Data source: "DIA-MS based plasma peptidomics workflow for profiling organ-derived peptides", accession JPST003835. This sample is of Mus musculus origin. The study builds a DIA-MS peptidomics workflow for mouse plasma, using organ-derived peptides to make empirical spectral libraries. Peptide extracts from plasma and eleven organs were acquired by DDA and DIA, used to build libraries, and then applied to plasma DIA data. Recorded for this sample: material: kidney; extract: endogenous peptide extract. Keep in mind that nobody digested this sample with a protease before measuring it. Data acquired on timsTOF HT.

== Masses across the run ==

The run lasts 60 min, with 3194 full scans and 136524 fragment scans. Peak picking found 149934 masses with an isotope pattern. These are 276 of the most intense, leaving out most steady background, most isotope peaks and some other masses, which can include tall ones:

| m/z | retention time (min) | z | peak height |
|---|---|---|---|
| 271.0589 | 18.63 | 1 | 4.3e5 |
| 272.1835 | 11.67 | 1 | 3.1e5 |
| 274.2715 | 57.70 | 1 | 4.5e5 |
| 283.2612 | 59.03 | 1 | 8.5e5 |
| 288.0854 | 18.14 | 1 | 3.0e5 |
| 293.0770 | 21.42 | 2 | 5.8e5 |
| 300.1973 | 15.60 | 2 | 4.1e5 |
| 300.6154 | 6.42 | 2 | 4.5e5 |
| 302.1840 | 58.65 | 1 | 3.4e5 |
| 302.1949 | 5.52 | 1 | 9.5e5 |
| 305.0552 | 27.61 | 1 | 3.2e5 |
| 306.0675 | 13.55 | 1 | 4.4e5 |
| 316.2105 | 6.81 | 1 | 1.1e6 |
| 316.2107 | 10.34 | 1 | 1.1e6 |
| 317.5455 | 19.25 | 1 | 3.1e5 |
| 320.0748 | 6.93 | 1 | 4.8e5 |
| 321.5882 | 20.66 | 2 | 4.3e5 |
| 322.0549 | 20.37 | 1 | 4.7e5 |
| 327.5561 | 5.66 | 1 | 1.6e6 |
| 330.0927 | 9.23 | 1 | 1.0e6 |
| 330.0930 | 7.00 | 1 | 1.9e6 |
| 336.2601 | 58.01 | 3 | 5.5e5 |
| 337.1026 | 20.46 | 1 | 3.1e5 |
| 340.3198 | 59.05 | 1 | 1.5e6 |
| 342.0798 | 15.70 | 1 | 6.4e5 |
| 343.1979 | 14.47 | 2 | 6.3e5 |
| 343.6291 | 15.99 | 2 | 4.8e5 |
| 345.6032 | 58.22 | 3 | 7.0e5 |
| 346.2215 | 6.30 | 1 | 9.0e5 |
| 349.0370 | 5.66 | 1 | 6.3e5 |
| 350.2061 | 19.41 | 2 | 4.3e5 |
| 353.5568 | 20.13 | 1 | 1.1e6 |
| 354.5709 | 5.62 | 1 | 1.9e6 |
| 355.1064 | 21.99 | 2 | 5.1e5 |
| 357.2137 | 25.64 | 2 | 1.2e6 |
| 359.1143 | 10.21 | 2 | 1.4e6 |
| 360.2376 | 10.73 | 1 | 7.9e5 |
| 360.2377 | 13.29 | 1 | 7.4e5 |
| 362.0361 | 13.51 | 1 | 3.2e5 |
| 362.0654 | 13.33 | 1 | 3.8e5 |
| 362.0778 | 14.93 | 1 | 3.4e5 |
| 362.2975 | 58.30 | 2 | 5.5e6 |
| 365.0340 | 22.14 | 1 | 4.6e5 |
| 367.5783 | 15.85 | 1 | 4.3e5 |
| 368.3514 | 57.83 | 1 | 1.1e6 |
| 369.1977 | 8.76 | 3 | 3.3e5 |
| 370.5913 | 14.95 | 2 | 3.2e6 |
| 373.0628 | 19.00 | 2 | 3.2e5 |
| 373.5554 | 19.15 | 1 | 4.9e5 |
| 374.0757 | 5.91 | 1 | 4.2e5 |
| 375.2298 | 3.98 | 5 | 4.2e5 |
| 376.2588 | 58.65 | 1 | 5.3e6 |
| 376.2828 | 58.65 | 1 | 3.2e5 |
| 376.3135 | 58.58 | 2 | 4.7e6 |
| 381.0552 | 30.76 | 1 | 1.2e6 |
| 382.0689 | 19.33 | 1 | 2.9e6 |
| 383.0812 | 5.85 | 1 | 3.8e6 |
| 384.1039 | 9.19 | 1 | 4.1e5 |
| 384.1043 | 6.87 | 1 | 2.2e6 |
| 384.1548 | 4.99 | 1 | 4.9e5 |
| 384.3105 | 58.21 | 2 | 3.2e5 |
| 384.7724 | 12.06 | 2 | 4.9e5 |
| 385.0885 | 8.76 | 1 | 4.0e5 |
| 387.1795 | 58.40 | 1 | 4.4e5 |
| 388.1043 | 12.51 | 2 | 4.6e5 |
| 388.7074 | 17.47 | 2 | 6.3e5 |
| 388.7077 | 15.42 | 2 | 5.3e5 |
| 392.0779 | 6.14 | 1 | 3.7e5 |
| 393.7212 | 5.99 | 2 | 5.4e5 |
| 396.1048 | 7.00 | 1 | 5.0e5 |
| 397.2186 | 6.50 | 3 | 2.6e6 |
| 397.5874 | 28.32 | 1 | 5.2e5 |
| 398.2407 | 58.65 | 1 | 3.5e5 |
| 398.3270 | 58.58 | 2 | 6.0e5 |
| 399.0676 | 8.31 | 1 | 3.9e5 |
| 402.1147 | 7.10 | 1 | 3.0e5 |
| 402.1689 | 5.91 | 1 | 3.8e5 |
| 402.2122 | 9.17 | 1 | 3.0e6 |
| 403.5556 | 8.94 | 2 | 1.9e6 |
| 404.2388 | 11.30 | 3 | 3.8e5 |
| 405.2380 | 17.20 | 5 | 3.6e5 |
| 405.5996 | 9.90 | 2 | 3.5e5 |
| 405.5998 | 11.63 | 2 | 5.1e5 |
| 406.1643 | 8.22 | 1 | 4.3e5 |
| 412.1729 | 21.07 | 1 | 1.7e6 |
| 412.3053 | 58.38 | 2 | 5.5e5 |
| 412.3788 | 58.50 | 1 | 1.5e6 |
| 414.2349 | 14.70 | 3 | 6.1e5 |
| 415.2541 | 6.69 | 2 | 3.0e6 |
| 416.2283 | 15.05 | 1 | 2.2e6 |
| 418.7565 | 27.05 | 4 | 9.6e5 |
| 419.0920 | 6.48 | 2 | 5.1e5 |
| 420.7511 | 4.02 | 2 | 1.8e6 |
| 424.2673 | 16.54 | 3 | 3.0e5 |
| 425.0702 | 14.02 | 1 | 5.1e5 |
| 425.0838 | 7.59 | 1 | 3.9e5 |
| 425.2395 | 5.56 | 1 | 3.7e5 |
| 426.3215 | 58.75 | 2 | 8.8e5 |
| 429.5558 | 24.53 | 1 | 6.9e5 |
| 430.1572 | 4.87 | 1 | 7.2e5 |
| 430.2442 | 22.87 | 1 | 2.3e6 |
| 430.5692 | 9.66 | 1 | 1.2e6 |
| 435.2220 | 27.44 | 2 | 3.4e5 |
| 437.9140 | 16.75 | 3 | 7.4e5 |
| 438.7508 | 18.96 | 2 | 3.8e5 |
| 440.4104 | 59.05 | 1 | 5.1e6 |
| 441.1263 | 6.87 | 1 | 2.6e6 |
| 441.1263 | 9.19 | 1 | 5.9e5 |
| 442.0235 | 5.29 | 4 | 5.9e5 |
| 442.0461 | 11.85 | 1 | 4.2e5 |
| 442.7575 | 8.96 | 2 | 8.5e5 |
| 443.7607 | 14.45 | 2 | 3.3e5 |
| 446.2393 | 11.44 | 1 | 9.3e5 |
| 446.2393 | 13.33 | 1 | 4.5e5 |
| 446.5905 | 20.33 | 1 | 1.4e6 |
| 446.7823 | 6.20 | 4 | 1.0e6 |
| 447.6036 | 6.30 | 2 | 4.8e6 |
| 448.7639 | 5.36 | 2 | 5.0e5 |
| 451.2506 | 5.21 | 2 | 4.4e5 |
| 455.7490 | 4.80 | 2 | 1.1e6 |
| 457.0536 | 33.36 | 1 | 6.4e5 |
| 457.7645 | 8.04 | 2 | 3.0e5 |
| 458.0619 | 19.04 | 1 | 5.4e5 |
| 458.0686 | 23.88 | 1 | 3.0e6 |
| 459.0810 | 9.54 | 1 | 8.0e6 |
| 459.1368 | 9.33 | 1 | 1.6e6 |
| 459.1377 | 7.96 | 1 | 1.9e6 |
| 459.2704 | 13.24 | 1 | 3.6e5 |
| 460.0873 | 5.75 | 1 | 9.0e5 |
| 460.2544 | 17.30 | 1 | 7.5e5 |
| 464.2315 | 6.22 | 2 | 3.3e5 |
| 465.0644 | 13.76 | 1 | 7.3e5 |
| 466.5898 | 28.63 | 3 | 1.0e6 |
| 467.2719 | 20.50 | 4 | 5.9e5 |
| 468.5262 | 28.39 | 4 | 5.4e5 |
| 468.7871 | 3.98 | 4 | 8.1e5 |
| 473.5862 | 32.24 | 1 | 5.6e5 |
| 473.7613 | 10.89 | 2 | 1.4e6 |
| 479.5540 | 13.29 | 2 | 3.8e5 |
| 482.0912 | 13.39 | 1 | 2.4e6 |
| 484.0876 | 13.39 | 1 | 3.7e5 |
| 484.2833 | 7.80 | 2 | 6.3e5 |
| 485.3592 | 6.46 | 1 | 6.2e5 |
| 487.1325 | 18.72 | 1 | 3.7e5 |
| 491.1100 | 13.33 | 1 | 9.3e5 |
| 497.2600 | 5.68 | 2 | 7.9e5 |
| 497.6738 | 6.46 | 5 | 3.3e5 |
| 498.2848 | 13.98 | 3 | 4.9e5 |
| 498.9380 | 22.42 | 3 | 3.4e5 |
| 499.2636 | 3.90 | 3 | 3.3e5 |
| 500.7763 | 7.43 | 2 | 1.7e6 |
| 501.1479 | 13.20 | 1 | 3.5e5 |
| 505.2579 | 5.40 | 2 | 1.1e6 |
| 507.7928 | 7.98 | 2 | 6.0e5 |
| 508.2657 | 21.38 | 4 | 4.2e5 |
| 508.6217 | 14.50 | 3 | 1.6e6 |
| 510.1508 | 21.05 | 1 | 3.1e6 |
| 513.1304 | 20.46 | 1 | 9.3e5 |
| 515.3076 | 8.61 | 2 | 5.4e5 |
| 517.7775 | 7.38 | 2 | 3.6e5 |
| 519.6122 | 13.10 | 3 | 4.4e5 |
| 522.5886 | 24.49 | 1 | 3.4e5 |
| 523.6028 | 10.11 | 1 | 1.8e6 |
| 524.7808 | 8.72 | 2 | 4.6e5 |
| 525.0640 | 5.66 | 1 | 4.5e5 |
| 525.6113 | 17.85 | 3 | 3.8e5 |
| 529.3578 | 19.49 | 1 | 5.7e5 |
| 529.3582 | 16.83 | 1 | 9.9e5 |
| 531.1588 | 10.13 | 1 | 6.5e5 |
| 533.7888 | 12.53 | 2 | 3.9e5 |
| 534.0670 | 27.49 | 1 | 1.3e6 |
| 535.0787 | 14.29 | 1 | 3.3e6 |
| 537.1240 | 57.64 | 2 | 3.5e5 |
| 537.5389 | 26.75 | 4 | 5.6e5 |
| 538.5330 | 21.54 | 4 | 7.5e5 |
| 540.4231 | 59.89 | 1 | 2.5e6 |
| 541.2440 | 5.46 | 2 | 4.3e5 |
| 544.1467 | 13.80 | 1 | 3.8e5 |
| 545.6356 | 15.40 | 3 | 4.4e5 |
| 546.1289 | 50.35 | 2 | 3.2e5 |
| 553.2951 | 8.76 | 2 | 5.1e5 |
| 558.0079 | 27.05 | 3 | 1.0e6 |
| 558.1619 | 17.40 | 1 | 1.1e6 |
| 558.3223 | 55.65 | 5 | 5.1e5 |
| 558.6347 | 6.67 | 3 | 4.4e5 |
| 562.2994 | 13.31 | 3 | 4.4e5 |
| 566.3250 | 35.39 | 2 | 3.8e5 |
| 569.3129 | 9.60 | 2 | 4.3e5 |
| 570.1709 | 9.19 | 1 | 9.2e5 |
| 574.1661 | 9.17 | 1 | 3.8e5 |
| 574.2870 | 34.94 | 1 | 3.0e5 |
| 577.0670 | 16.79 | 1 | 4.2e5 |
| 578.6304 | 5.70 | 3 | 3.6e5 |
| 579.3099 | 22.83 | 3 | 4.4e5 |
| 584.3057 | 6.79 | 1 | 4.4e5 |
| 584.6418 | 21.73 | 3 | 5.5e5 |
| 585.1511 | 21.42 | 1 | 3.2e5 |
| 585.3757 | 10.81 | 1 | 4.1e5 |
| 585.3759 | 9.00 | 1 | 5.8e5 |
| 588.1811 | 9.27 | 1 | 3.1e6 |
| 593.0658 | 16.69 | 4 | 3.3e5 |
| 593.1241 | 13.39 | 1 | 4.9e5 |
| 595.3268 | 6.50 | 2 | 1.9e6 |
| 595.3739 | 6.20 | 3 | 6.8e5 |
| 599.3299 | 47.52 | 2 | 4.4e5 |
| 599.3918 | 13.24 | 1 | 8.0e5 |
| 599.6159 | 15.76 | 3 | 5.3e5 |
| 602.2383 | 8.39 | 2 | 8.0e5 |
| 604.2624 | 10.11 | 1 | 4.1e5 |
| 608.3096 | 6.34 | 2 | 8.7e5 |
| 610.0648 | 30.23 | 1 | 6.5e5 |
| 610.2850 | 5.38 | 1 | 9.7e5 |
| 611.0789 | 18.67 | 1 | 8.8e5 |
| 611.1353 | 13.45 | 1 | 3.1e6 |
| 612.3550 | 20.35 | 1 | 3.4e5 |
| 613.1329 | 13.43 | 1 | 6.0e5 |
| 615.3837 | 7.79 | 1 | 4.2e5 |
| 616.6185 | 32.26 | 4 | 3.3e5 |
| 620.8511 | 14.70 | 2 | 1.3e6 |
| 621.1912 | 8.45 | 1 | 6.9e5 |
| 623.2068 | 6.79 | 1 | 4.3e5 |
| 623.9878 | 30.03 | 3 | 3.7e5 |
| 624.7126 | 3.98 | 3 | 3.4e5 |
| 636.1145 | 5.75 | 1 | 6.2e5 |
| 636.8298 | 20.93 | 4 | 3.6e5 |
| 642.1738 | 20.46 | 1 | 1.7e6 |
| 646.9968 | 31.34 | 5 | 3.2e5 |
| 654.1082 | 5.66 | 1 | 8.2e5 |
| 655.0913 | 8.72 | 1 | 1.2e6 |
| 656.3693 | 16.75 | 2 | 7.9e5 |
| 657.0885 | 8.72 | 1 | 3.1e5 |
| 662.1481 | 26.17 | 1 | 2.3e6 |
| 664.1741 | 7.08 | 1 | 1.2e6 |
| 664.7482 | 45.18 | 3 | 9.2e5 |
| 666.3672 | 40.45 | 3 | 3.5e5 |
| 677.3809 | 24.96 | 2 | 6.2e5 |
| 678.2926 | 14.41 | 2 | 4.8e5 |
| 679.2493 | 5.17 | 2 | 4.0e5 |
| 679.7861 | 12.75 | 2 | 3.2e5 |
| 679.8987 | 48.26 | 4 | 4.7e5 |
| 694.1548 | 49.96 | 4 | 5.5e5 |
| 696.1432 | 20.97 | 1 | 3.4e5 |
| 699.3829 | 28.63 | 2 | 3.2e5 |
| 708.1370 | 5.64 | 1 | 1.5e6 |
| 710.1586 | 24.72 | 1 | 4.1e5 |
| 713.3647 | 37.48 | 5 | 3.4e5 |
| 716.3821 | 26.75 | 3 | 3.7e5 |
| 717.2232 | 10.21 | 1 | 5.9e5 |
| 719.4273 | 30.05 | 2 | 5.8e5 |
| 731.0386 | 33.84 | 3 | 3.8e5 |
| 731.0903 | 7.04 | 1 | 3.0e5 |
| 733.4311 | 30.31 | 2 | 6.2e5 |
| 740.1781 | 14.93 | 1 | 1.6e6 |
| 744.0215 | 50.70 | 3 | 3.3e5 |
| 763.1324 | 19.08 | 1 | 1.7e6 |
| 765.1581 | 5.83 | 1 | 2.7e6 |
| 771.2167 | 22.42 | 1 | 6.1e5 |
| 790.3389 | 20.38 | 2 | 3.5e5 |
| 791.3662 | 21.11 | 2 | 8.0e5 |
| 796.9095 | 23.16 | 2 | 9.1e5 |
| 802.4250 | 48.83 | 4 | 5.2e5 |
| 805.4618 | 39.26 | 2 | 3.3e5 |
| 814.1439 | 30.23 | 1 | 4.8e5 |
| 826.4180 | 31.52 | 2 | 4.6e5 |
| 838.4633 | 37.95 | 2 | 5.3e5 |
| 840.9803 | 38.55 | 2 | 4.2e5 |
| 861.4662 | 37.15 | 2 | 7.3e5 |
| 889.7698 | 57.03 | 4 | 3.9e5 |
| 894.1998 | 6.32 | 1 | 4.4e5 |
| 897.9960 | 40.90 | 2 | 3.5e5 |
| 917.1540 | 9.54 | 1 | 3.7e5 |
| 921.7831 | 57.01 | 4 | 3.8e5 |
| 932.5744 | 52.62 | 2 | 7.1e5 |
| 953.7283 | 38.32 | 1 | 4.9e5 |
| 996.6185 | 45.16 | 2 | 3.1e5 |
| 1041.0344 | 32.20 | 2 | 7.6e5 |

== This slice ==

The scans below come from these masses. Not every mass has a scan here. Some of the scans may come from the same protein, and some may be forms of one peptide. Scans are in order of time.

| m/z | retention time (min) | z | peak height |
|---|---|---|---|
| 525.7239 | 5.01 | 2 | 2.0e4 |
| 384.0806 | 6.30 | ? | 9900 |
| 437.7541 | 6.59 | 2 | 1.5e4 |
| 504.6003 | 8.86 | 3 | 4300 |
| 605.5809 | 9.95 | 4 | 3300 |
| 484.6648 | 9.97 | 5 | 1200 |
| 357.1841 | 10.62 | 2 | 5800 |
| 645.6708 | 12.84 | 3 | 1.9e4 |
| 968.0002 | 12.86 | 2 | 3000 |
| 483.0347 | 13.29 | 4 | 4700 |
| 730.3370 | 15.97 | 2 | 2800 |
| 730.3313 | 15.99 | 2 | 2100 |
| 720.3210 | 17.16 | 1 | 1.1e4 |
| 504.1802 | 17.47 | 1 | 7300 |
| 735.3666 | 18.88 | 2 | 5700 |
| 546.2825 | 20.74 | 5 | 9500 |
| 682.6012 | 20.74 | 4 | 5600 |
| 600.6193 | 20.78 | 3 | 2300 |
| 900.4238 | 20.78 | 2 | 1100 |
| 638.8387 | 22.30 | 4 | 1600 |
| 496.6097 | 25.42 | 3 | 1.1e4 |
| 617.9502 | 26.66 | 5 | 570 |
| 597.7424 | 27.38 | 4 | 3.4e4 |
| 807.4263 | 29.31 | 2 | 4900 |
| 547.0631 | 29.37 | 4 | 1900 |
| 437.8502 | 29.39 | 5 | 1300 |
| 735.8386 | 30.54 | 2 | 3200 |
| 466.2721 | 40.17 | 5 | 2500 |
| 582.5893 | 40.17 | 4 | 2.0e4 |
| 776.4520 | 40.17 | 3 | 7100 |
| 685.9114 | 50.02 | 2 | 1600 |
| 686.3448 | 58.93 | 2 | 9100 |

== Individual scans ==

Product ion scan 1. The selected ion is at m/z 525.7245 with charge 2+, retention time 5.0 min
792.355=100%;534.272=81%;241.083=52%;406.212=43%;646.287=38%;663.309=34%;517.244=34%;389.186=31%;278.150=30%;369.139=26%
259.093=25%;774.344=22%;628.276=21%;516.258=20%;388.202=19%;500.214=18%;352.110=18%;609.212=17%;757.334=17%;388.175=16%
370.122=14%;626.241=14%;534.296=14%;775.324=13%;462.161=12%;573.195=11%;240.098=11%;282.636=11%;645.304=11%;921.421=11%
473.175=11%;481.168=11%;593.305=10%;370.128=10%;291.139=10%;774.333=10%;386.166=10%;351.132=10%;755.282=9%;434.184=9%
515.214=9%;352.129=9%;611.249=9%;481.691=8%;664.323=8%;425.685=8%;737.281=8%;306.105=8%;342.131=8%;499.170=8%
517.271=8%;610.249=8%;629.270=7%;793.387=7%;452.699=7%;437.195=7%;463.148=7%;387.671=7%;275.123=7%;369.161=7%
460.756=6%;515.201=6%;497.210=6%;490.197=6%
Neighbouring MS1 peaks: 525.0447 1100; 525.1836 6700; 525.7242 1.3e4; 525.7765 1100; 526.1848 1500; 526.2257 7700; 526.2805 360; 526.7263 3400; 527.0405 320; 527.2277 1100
Best match: EEEEQQMK, 99%
Protein: Proline dehydrogenase 1, mitochondrial (Prodh, Q9WU79)
Fragment matches: 241.083 -> b2-H2O, 259.093 -> b2, 278.150 -> y2, 370.122 -> b3-H2O, 386.166 -> int(EQQ), 387.671 -> y6-H2O++, 388.202 -> y3-H2O, 389.186 -> y3-NH3, 406.212 -> y3, 499.170 -> b4-H2O, 516.258 -> y4-H2O, 517.244 -> y4-NH3, 534.272 -> y4, 645.304 -> y5-H2O, 646.287 -> y5-NH3, 663.309 -> y5, 755.282 -> b6-H2O, 774.344 -> y6-H2O, 775.324 -> y6-NH3, 792.355 -> y6

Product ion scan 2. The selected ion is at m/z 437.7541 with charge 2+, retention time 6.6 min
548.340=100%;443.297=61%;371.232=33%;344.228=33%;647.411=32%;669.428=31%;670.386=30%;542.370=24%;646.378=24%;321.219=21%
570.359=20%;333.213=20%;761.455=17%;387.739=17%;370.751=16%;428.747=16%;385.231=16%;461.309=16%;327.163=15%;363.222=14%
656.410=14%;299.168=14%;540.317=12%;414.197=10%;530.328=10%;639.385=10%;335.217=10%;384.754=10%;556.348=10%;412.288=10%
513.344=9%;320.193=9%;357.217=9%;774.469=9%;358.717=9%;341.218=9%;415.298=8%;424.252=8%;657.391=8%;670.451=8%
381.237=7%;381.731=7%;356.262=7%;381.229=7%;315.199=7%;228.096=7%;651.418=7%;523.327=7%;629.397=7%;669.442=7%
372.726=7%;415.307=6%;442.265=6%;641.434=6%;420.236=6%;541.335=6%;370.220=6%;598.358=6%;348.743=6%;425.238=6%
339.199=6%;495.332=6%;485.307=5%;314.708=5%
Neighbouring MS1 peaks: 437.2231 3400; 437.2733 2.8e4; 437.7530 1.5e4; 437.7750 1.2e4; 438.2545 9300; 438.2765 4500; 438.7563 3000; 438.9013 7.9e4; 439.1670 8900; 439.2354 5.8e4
Best match: [Acetyl]-ANVSKKVS, 99%
Protein: H(+)/Cl(-) exchange transporter 7 (Clcn7, O70496)
Fragment matches: 228.096 -> b2, 299.168 -> a3, 315.199 -> y3-H2O, 327.163 -> b3, 333.213 -> y3, 344.228 -> int(SKK), 356.262 -> int(KKV), 381.229 -> y7++, 385.231 -> b7++, 414.197 -> b4, 428.747 -> p-H2O++, 443.297 -> y4-H2O, 461.309 -> y4, 530.328 -> y5-H2O, 548.340 -> y5, 629.397 -> y6-H2O, 647.411 -> y6, 670.386 -> b6, 761.455 -> y7

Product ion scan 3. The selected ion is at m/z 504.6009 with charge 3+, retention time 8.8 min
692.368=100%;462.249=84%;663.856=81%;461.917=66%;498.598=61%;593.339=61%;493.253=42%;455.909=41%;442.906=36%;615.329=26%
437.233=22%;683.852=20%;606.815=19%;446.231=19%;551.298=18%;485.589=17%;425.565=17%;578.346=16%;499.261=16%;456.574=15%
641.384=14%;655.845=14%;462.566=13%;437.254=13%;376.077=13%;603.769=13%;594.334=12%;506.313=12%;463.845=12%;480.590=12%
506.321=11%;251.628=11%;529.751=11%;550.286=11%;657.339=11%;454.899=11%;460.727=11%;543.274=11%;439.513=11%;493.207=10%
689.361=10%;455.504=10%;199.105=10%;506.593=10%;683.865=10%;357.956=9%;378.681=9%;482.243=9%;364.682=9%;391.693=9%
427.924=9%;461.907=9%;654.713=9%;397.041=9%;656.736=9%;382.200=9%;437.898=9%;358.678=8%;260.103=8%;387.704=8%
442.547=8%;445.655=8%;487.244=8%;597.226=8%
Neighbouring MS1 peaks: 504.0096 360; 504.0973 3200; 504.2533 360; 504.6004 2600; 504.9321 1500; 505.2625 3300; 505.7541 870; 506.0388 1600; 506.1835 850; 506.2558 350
Best match: GAGPGARQSHSALFR, 99%
Protein: H(+)/Cl(-) exchange transporter 7 (Clcn7, O70496)
Fragment matches: 391.693 -> b9++, 442.906 -> y12+++, 461.917 -> y13+++, 462.249 -> y13+++ M+1, 485.589 -> y14+++, 498.598 -> p-H2O+++, 506.313 -> y4, 551.298 -> y9++, 593.339 -> y5, 606.815 -> y11-NH3++, 615.329 -> y11++, 663.856 -> y12++, 683.852 -> y13-NH3++, 692.368 -> y13++

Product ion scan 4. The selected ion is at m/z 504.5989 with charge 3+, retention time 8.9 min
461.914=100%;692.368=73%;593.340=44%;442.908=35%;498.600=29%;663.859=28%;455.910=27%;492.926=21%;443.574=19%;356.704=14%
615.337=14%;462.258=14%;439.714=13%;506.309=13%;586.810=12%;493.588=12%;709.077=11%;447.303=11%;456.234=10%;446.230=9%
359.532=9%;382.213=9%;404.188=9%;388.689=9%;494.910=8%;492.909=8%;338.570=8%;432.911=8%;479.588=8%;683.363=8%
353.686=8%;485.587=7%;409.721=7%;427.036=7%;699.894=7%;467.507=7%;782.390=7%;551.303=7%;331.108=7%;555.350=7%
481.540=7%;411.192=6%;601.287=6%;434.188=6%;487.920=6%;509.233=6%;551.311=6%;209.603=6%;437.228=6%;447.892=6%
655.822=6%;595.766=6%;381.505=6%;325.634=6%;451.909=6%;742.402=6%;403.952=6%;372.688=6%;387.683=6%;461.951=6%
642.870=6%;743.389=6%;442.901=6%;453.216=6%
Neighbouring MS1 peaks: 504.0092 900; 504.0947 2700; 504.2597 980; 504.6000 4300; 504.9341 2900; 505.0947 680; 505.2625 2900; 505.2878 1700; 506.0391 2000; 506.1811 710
Same precursor as scan 3 and at about the same time. The peaks in common include scan 3's y4, y5, y9++, y11++, y12++, y12+++, y13++ and y13+++.
Best match: GAGPGARQSHSALFR, 99%
Protein: H(+)/Cl(-) exchange transporter 7 (Clcn7, O70496)
Fragment matches: 356.704 -> y6-H2O++, 411.192 -> b6, 442.908 -> y12+++, 461.914 -> y13+++, 498.600 -> p-H2O+++, 506.309 -> y4, 551.303 -> y9++, 586.810 -> y10++, 593.340 -> y5, 615.337 -> y11++, 663.859 -> y12++, 683.363 -> y13-H2O++, 692.368 -> y13++, 782.390 -> b9

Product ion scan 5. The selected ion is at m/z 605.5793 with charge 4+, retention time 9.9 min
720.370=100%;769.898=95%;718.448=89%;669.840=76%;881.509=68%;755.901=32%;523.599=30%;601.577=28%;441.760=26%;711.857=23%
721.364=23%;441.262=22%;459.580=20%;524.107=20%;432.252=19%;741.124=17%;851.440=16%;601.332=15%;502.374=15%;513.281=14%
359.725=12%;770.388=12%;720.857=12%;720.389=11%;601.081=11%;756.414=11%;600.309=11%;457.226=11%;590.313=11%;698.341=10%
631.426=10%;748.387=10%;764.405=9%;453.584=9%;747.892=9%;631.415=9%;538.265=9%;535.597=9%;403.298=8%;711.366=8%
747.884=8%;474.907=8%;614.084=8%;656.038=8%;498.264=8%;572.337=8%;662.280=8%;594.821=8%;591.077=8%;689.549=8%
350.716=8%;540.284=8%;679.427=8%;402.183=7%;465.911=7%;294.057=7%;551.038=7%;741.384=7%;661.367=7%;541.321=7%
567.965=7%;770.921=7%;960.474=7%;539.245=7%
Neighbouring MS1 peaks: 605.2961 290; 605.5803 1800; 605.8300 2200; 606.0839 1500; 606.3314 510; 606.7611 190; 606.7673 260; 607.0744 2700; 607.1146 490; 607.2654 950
Best match: RPTSAPSSPRATETVYSEVKKK, 90%
Protein: Cell adhesion molecule CEACAM1 (Ceacam1, P31809) (or a close relative)
Fragment matches: 350.716 -> y6-H2O++, 359.725 -> y6++, 403.298 -> y3, 432.252 -> y7-H2O++, 441.262 -> y7++, 502.374 -> y4, 513.281 -> b5, 541.321 -> y9++, 567.965 -> b16+++, 601.081 -> p-H2O++++, 601.332 -> p-NH3++++, 601.577 -> p-NH3++++ M+1, 631.415 -> y5, 669.840 -> b13++, 711.366 -> b14-H2O++, 711.857 -> b14-NH3++, 718.448 -> y6, 720.370 -> b14++, 769.898 -> b15++, 851.440 -> b16++, 881.509 -> y7

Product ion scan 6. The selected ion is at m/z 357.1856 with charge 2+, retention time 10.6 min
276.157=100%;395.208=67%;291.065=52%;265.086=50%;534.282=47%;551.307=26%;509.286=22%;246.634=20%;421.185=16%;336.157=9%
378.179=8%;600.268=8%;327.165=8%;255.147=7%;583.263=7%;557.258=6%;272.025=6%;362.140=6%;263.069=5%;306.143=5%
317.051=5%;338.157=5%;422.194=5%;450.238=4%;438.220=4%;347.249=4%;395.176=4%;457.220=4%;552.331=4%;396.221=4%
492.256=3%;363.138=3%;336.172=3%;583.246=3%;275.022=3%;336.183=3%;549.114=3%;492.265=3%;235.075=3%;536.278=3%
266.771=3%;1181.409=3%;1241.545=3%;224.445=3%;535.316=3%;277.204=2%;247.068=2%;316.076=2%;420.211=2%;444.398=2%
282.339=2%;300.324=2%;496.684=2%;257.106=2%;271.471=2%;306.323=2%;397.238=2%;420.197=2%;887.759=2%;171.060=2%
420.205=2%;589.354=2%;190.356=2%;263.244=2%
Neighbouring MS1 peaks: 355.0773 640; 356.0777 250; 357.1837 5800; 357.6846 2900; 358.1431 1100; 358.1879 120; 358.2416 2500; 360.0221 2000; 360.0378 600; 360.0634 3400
Best match: unidentified

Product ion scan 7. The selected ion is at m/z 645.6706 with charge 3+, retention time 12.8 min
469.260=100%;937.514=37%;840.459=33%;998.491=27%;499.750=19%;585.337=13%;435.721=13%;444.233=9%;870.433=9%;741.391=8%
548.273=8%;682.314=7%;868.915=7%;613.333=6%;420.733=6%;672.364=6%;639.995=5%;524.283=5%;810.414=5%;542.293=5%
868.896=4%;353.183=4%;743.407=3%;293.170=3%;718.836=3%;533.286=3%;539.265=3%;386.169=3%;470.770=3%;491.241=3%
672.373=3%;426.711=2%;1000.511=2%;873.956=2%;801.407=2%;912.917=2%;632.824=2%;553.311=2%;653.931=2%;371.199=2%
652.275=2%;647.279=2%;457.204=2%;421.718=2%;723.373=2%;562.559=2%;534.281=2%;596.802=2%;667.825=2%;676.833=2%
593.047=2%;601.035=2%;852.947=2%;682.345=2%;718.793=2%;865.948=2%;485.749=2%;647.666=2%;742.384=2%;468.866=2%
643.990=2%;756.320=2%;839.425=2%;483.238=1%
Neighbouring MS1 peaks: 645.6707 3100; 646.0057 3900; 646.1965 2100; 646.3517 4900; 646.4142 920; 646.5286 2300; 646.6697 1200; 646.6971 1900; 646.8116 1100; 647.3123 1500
Best match: STKPQAQEQPPASPEALR, 99%
Protein: Proline dehydrogenase 1, mitochondrial (Prodh, Q9WU79)
Fragment matches: 293.170 -> y5++, 353.183 -> int(PPAS), 371.199 -> b7++, 386.169 -> int(QEQ), 420.733 -> y8++, 426.711 -> b8-H2O++, 435.721 -> b8++, 457.204 -> int(QAQE), 469.260 -> y9++, 491.241 -> b9-NH3++, 499.750 -> b9++, 524.283 -> b5-H2O, 533.286 -> y10++, 539.265 -> b10-H2O++, 542.293 -> b5, 548.273 -> b10++, 585.337 -> y5, 596.802 -> b11++, 613.333 -> b6, 639.995 -> p-NH3+++, 672.364 -> y6, 682.314 -> int(PQAQEQ), 723.373 -> b7-H2O, 741.391 -> b7, 743.407 -> y7, 801.407 -> y15-NH3++, 840.459 -> y8, 870.433 -> b8, 873.956 -> y16++, 937.514 -> y9, 998.491 -> b9

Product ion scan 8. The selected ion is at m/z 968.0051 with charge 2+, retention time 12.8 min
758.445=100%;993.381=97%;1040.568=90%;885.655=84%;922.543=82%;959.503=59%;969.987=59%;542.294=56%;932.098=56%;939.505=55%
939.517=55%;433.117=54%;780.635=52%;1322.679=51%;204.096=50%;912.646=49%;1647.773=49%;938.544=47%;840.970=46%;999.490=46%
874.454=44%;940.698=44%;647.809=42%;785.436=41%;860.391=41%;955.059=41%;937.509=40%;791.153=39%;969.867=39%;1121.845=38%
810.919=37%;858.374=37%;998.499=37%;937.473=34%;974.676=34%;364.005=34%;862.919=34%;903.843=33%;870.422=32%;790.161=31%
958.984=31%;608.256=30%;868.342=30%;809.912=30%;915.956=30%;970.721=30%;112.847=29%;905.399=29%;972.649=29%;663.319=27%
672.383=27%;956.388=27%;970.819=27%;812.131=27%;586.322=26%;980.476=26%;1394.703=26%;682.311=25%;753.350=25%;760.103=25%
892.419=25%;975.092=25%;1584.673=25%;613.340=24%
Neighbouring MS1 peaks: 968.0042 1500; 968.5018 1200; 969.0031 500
The same neutral mass as scan 7, in a different charge state and at about the same time. Recurring here: scan 7's b5, b6, b8, b9 and y9.
Best match: STKPQAQEQPPASPEALR, 90%
Protein: Proline dehydrogenase 1, mitochondrial (Prodh, Q9WU79)
Fragment matches: 542.294 -> b5, 613.340 -> b6, 809.912 -> y15++, 870.422 -> b8, 915.956 -> y17-NH3++, 937.509 -> y9, 958.984 -> p-H2O++, 959.503 -> p-NH3++, 980.476 -> b9-H2O, 998.499 -> b9, 1322.679 -> y12, 1647.773 -> b16

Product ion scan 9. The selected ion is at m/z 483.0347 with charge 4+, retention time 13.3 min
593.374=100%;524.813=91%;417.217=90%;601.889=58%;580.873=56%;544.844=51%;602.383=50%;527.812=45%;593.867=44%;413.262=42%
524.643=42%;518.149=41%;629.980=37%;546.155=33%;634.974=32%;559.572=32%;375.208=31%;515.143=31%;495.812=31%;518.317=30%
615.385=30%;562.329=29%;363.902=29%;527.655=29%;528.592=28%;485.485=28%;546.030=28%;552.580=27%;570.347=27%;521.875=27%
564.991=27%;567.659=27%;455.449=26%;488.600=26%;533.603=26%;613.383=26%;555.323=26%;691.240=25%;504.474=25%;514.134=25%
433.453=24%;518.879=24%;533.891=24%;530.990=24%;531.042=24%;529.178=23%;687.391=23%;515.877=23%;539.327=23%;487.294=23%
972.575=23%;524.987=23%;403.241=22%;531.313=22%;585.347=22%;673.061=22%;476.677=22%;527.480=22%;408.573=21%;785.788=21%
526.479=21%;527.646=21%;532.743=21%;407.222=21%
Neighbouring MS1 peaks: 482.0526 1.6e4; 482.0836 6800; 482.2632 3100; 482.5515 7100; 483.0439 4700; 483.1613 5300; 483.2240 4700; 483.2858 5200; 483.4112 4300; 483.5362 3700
Best match: not identified

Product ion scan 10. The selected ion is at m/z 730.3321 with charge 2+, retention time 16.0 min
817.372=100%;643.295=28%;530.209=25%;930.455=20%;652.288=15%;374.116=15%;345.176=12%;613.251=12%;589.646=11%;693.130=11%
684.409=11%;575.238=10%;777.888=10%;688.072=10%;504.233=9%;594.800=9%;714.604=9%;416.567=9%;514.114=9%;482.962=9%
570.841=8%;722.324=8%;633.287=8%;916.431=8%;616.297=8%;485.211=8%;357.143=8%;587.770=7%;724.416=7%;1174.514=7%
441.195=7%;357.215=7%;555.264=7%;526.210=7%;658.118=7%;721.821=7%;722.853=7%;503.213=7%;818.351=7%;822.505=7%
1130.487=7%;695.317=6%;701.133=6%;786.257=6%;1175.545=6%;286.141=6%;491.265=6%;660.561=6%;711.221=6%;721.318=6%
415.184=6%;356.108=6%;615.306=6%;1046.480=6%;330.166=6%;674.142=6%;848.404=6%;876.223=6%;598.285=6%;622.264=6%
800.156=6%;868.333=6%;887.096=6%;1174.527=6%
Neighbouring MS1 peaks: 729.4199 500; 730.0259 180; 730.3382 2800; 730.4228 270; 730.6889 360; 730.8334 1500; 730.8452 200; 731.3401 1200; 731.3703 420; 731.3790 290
Best match: GVEEDLSPEEAER, 99%
Protein: Proline dehydrogenase 1, mitochondrial (Prodh, Q9WU79)
Fragment matches: 286.141 -> b3, 415.184 -> b4, 530.209 -> b5, 587.770 -> y10++, 633.287 -> y5, 643.295 -> b6, 652.288 -> y11++, 721.821 -> p-NH3++, 722.324 -> p-NH3++ M+1, 817.372 -> y7, 930.455 -> y8, 1174.527 -> y10

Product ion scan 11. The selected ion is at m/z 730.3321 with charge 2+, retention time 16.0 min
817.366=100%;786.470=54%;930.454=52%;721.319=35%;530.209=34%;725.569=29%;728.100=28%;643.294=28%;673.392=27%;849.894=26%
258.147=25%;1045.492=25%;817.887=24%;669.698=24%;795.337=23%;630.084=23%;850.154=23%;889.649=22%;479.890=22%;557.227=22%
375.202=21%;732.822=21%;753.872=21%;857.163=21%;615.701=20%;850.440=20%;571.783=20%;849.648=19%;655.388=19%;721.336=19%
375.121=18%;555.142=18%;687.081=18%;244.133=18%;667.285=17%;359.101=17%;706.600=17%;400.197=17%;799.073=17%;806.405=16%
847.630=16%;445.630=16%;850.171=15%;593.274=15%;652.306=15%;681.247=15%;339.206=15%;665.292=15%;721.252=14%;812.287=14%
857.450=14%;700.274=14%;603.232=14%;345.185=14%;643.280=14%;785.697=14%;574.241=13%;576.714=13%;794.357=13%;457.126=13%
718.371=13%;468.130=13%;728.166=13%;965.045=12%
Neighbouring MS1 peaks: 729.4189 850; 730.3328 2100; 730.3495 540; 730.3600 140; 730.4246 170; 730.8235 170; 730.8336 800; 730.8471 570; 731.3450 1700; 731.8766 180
The same precursor as scan 10 and at about the same time. Recurring here: that scan's b5, b6, y7 and y8.
Best match: GVEEDLSPEEAER, 90%
Protein: Proline dehydrogenase 1, mitochondrial (Prodh, Q9WU79)
Fragment matches: 258.147 -> a3, 375.202 -> y3, 530.209 -> b5, 643.280 -> y11-H2O++, 643.294 -> b6, 721.319 -> p-H2O++, 817.366 -> y7, 930.454 -> y8, 1045.492 -> y9

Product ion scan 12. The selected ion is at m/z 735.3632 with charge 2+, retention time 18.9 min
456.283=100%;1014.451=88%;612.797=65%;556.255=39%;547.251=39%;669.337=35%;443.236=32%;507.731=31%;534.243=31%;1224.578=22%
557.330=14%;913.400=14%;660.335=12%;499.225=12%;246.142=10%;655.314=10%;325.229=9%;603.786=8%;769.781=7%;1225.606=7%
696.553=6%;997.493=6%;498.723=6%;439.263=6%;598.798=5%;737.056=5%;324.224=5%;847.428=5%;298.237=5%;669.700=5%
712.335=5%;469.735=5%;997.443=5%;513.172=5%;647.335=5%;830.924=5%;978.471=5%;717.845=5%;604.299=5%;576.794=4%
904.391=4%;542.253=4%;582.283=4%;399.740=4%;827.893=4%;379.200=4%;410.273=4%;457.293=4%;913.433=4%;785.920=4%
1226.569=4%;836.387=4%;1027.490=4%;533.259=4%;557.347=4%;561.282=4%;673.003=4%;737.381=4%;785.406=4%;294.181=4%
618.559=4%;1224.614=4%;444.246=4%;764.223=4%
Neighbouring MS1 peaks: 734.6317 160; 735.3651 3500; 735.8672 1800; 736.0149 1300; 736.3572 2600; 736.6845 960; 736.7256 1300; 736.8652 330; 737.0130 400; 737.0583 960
Best match: RTGQPDEETPLLN, 99%
Protein: H(+)/Cl(-) exchange transporter 7 (Clcn7, O70496)
Fragment matches: 246.142 -> y2, 443.236 -> b4, 456.283 -> y4, 498.723 -> b9-H2O++, 507.731 -> b9++, 547.251 -> b10-H2O++, 556.255 -> b10++, 557.330 -> y5, 603.786 -> b11-H2O++, 612.797 -> b11++, 655.314 -> b6, 660.335 -> b12-H2O++, 669.337 -> b12++, 913.400 -> b8, 1014.451 -> b9, 1027.490 -> y9, 1224.578 -> b11

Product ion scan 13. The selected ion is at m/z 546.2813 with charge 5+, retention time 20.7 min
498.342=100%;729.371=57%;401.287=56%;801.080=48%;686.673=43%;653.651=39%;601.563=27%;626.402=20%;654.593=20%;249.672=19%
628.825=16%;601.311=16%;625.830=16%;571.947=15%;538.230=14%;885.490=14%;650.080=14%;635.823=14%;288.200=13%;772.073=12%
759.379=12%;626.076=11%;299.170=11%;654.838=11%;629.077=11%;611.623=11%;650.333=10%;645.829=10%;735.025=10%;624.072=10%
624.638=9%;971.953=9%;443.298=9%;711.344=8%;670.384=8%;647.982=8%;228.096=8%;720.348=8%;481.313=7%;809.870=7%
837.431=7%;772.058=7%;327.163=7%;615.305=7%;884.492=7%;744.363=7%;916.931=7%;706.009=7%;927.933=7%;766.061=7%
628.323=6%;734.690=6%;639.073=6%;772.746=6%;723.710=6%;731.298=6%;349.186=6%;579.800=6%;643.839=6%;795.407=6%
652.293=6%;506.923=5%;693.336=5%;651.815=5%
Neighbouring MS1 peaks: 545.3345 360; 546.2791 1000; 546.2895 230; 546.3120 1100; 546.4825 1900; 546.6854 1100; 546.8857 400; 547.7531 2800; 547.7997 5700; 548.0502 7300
Compared with scan 2, the neutral mass is about 1852.88 Da heavier. The peaks in common include that scan's b2, b3 and b6.
Best match: [Acetyl]-ANVSKKVSWSGRDRDDEEGAPLLR, 99%
Protein: H(+)/Cl(-) exchange transporter 7 (Clcn7, O70496)
Fragment matches: 228.096 -> b2, 249.672 -> y4++, 288.200 -> y2, 299.170 -> a3, 327.163 -> b3, 401.287 -> y3, 443.298 -> int(VSKK), 481.313 -> y4-NH3, 498.342 -> y4, 615.305 -> b16+++, 624.638 -> y16+++, 626.402 -> y6, 635.823 -> y11++, 653.651 -> y17+++, 670.384 -> b6, 686.673 -> y18+++, 693.336 -> y12++, 720.348 -> b19+++, 729.371 -> b13++, 772.073 -> y20+++, 801.080 -> y21+++, 884.492 -> y8, 927.933 -> y16-NH3++

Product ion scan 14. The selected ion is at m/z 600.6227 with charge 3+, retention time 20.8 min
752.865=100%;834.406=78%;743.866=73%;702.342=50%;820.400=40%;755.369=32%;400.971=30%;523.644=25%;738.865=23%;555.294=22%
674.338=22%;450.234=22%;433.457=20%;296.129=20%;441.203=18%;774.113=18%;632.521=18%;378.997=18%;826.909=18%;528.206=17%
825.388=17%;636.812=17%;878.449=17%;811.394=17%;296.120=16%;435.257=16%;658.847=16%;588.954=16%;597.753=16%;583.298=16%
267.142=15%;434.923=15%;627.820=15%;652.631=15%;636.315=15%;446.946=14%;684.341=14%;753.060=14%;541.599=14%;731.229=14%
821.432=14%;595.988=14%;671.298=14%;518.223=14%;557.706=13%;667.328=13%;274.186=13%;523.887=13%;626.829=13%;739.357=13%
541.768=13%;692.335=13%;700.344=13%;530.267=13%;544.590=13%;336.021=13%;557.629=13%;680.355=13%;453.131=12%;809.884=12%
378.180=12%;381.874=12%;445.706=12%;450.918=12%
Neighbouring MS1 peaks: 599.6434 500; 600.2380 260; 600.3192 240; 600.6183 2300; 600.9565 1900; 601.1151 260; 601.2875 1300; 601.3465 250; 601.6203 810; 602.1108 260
Best match: SYAKFSATPRYMTYN, 99%
Protein: 26S proteasome regulatory subunit 7 (Psmc2, P46471)
Fragment matches: 296.120 -> y2, 450.234 -> b4, 528.206 -> y4, 555.294 -> b10++, 627.820 -> b11-H2O++, 636.812 -> b11++, 684.341 -> b6, 702.342 -> b12++, 743.866 -> b13-H2O++, 752.865 -> b13++, 755.369 -> b7, 825.388 -> b14-H2O++, 834.406 -> b14++

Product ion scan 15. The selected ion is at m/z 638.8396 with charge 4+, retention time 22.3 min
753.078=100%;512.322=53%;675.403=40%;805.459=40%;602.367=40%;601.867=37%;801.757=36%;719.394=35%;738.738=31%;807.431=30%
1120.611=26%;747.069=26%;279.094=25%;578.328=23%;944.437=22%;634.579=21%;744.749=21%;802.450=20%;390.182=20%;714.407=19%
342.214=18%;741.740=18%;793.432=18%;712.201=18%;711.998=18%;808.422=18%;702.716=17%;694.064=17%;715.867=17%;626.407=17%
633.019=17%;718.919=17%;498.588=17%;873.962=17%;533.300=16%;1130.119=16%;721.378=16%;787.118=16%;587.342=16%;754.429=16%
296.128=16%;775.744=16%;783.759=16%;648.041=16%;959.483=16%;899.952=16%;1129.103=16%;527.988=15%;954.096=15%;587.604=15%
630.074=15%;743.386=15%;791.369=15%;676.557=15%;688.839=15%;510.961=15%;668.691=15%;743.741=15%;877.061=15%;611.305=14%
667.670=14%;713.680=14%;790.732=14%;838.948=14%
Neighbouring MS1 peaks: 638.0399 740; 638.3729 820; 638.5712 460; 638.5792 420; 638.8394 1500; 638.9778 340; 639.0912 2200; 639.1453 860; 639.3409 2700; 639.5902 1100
Best match: AVNKVIKSYAKFSATPRYMTYN, 90%
Protein: 26S proteasome regulatory subunit 7 (Psmc2, P46471)
Fragment matches: 279.094 -> y2-NH3, 296.128 -> y2, 342.214 -> int(VNK), 512.322 -> b5, 601.867 -> b11++, 602.367 -> b11++ M+1, 634.579 -> p-NH3++++, 675.403 -> b12++, 718.919 -> b13++, 719.394 -> b19+++, 753.078 -> b20+++, 754.429 -> b14++, 807.431 -> b21+++, 944.437 -> y7, 1120.611 -> b20-NH3++, 1129.103 -> b20++

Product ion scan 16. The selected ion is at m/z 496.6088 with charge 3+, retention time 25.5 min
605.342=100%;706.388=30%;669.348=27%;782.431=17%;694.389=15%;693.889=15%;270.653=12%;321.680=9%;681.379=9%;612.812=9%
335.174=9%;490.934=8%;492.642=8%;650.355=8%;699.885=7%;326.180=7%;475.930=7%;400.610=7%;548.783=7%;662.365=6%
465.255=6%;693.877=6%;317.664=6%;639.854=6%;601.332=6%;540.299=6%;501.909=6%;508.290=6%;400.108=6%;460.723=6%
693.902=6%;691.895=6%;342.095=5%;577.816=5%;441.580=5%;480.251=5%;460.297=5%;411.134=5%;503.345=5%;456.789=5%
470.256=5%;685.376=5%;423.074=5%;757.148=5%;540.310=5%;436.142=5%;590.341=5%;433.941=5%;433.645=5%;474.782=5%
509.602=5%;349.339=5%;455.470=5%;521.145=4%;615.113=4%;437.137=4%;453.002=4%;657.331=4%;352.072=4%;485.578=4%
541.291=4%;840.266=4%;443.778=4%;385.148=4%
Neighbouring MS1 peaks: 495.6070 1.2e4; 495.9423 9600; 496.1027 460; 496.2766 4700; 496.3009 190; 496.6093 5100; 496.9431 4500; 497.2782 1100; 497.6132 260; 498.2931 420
Best match: TPRWQLTPRYVA, 99%
Protein: Large ribosomal subunit protein mL64 (Gadd45gip1, Q9CR59)
Fragment matches: 335.174 -> b5++, 465.255 -> y8-H2O++, 490.934 -> p-NH3+++, 508.290 -> y4, 541.291 -> b4, 605.342 -> y5, 650.355 -> b10++, 669.348 -> b5, 685.376 -> y11-NH3++, 693.889 -> y11++, 694.389 -> y11++ M+1, 699.885 -> b11++, 706.388 -> y6, 782.431 -> b6

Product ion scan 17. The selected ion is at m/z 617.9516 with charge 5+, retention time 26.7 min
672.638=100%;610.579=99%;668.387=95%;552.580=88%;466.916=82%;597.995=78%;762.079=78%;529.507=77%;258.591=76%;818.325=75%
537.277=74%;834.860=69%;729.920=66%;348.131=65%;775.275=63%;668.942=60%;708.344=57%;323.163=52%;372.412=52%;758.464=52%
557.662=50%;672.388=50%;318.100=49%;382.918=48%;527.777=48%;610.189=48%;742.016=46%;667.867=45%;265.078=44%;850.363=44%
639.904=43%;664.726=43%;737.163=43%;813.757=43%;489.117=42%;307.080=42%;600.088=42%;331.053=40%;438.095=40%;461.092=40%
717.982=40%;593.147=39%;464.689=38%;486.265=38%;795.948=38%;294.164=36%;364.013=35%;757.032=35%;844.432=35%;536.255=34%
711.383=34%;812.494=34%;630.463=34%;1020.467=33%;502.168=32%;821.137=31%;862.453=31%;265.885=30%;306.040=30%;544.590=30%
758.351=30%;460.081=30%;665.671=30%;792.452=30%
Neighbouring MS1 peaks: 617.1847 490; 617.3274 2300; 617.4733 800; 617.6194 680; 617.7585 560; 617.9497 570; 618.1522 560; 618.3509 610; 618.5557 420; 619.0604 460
Best match: no confident match

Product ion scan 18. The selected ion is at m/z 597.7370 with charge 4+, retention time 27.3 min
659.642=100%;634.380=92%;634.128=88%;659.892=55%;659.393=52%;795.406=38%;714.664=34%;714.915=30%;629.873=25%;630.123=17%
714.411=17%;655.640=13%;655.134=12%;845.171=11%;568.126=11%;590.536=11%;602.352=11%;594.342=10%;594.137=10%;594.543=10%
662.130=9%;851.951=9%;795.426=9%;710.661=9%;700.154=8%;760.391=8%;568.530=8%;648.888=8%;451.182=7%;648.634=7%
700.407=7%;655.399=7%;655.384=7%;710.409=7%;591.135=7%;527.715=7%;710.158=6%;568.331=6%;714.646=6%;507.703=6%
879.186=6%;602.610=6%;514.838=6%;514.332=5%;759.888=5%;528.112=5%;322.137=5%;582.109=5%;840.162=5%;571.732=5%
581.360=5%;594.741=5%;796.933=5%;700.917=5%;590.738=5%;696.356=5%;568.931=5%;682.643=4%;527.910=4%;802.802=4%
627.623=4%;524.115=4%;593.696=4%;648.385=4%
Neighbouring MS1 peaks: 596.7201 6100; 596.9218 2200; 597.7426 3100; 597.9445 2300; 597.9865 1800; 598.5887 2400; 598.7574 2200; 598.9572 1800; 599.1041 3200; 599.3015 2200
Best match: unknown

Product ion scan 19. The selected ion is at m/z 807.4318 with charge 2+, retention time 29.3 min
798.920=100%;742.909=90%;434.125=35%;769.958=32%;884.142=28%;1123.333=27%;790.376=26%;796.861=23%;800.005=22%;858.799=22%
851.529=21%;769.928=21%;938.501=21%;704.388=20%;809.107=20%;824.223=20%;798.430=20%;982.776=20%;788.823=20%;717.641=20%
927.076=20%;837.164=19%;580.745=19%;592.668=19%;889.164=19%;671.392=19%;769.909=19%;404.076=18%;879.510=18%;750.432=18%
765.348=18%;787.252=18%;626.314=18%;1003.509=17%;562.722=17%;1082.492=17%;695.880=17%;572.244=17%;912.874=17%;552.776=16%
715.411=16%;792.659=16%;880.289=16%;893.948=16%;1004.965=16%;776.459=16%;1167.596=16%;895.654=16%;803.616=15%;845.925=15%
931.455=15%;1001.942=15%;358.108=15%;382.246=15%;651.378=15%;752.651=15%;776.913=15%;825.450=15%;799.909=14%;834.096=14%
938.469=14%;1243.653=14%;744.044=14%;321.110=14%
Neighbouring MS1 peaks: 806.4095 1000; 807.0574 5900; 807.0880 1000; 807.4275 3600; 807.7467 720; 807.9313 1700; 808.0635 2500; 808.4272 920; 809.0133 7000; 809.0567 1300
Best match: no peptide assigned

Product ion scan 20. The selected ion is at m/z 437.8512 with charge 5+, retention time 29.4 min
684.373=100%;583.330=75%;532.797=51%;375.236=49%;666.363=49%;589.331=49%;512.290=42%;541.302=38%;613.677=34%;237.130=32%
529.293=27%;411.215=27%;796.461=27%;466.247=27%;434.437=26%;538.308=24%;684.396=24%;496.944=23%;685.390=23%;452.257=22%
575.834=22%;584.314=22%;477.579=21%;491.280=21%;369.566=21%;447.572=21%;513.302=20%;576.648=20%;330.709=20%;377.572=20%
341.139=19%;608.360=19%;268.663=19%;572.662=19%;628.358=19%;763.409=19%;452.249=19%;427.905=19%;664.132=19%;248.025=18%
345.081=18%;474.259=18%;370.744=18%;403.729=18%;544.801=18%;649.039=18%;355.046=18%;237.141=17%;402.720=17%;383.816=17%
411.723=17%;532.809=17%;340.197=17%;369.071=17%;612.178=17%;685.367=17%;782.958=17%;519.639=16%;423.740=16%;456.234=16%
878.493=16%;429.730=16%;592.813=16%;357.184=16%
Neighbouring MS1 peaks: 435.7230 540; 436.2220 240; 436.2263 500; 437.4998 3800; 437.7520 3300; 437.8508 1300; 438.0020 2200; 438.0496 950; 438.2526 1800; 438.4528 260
Best match: KNNLNLLRDLAVHTAHSLR, 99%
Protein: Alanyl-tRNA editing protein Aarsd1 (Aarsd1, Q3THG9)
Fragment matches: 340.197 -> b6-H2O++, 357.184 -> b3, 375.236 -> y3, 411.215 -> y7++, 434.437 -> p-NH3^5, 452.249 -> y8-NH3++, 452.257 -> b4-H2O, 496.944 -> y13+++, 512.290 -> y4, 532.797 -> b9-NH3++, 541.302 -> b9++, 572.662 -> y15+++, 583.330 -> y5, 584.314 -> b5, 589.331 -> b10-NH3++, 666.363 -> y6-H2O, 684.373 -> y6

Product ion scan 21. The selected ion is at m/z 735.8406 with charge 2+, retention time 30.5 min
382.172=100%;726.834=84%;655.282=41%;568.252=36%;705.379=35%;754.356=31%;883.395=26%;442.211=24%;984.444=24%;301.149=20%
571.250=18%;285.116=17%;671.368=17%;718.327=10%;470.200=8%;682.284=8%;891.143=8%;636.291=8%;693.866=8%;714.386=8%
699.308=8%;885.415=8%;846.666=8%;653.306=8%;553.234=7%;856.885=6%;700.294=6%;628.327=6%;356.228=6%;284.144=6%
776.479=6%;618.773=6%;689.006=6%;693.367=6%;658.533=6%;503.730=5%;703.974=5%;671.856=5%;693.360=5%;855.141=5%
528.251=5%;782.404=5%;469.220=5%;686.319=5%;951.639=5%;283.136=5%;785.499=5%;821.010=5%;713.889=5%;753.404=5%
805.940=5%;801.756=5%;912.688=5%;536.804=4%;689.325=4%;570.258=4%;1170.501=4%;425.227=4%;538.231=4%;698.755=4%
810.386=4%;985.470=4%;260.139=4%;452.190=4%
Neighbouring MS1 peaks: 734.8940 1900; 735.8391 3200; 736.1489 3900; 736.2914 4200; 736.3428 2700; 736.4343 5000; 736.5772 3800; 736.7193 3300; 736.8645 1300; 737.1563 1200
Best match: QATWTEVSWPHE, 99%
Protein: Hemopexin (Hpx, Q91X72)
Fragment matches: 283.136 -> b3-H2O, 285.116 -> y2, 301.149 -> b3, 382.172 -> y3, 469.220 -> b4-H2O, 470.200 -> b4-NH3, 568.252 -> y4, 570.258 -> b5-H2O, 571.250 -> b5-NH3, 636.291 -> y10++, 653.306 -> b11-H2O++, 655.282 -> y5, 699.308 -> b6-H2O, 700.294 -> b6-NH3, 726.834 -> p-H2O++, 754.356 -> y6, 883.395 -> y7, 885.415 -> b8-H2O, 984.444 -> y8, 1170.501 -> y9

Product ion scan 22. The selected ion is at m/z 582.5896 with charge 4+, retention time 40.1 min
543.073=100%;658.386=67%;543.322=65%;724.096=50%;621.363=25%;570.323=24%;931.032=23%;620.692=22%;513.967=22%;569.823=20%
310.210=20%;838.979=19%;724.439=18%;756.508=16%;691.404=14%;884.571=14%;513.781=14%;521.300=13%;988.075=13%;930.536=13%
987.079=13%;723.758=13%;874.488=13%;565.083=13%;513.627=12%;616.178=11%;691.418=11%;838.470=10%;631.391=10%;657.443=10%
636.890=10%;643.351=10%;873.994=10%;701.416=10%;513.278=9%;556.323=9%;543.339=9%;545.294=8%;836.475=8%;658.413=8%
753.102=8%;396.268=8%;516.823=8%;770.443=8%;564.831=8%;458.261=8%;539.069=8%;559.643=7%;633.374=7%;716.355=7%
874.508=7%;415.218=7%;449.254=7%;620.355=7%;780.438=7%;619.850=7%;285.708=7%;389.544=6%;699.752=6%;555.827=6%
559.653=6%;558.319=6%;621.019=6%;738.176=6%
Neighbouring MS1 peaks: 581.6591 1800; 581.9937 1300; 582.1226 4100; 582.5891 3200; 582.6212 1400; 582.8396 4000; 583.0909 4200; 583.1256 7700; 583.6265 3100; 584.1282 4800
Best match: ASPVLLAHHEQLFQVARKLLG, 99%
Protein: Proline dehydrogenase 1, mitochondrial (Prodh, Q9WU79)
Fragment matches: 513.627 -> y13+++, 543.073 -> y19++++, 543.322 -> y19++++ M+1, 564.831 -> y20++++, 565.083 -> y20++++ M+1, 620.692 -> y16+++, 631.391 -> int(PVLLAH), 636.890 -> y11++, 657.443 -> y6, 658.386 -> y17+++, 691.404 -> y18+++, 701.416 -> y12++, 723.758 -> y19+++, 756.508 -> y7, 838.470 -> y14++, 873.994 -> y15++, 874.488 -> y15++ M+1, 884.571 -> y8, 930.536 -> y16++, 931.032 -> y16++ M+1, 987.079 -> y17++

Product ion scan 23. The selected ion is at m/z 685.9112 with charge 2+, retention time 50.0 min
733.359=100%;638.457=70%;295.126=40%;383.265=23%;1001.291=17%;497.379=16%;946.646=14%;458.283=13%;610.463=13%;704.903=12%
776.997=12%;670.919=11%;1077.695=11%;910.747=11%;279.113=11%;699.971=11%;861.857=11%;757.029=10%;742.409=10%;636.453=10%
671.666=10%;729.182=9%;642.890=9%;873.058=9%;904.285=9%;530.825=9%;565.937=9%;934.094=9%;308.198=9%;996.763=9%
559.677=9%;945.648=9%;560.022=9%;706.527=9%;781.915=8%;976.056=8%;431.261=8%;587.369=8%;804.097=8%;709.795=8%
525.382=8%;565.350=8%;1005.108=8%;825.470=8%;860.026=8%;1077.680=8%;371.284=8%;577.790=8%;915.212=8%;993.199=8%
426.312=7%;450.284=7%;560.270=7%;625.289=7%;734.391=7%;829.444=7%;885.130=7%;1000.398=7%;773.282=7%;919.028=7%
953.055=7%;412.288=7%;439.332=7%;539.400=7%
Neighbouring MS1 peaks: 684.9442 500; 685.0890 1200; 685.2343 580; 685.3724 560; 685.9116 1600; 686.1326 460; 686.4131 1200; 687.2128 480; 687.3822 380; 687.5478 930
Best match: AKIIIVPPIMFE, 90%
Protein: 2-hydroxyacylsphingosine 1-beta-galactosyltransferase (Ugt8, Q64676)
Fragment matches: 295.126 -> y2, 308.198 -> int(PPI), 426.312 -> b4, 539.400 -> b5, 610.463 -> a6, 638.457 -> b6, 733.359 -> y6, 945.648 -> b9

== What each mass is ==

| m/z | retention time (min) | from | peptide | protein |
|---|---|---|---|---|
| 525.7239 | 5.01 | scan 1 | EEEEQQMK | Prodh |
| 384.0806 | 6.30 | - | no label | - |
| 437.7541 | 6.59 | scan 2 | [Acetyl]-ANVSKKVS | Clcn7 |
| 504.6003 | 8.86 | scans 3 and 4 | GAGPGARQSHSALFR | Clcn7 |
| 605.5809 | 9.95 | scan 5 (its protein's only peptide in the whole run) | RPTSAPSSPRATETVYSEVKKK | Ceacam1 (or a close relative) (rests on one peptide) |
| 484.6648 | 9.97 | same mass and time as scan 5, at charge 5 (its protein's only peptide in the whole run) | RPTSAPSSPRATETVYSEVKKK | Ceacam1 (or a close relative) (rests on one peptide) |
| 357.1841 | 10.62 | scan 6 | no label | - |
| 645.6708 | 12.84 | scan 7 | STKPQAQEQPPASPEALR | Prodh |
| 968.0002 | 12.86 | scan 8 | STKPQAQEQPPASPEALR | Prodh |
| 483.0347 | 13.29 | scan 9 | no label | - |
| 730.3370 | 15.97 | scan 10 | GVEEDLSPEEAER | Prodh |
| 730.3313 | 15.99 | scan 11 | GVEEDLSPEEAER | Prodh |
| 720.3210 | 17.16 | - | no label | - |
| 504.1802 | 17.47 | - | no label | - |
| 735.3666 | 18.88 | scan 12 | RTGQPDEETPLLN | Clcn7 |
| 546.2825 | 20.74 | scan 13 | [Acetyl]-ANVSKKVSWSGRDRDDEEGAPLLR | Clcn7 |
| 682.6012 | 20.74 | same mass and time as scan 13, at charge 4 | [Acetyl]-ANVSKKVSWSGRDRDDEEGAPLLR | Clcn7 |
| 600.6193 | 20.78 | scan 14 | SYAKFSATPRYMTYN | Psmc2 |
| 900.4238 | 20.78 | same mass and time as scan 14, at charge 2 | SYAKFSATPRYMTYN | Psmc2 |
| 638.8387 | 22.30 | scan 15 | AVNKVIKSYAKFSATPRYMTYN | Psmc2 |
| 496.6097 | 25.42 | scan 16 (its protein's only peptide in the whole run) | TPRWQLTPRYVA | Gadd45gip1 (rests on one peptide) |
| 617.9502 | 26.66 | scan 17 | no label | - |
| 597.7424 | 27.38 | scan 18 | no label | - |
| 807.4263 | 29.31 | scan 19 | no label | - |
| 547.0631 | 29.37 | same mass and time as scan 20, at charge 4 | KNNLNLLRDLAVHTAHSLR | Aarsd1 |
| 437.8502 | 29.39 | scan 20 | KNNLNLLRDLAVHTAHSLR | Aarsd1 |
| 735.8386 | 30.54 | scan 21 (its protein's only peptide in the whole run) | QATWTEVSWPHE | Hpx (rests on one peptide) |
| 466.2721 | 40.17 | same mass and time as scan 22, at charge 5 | ASPVLLAHHEQLFQVARKLLG | Prodh |
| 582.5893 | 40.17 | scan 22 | ASPVLLAHHEQLFQVARKLLG | Prodh |
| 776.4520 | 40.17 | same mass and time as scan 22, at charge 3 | ASPVLLAHHEQLFQVARKLLG | Prodh |
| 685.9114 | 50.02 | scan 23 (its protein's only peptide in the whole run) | AKIIIVPPIMFE | Ugt8 (rests on one peptide) |
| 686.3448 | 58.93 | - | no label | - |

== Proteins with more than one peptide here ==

- Scans 1, 7, 8, 10, 11 and 22: 4 peptides of Proline dehydrogenase 1, mitochondrial (Prodh, Q9WU79). These scans cover residues 20-37, 80-100, 144-156 and 349-356 of its 599 residues.
- Scans 2, 3, 4, 12 and 13: 4 peptides of H(+)/Cl(-) exchange transporter 7 (Clcn7, O70496). These scans cover residues 2-53 of its 803 residues.
- Scans 14 and 15: 2 peptides of 26S proteasome regulatory subunit 7 (Psmc2, P46471). These scans cover residues 412-433 of its 433 residues.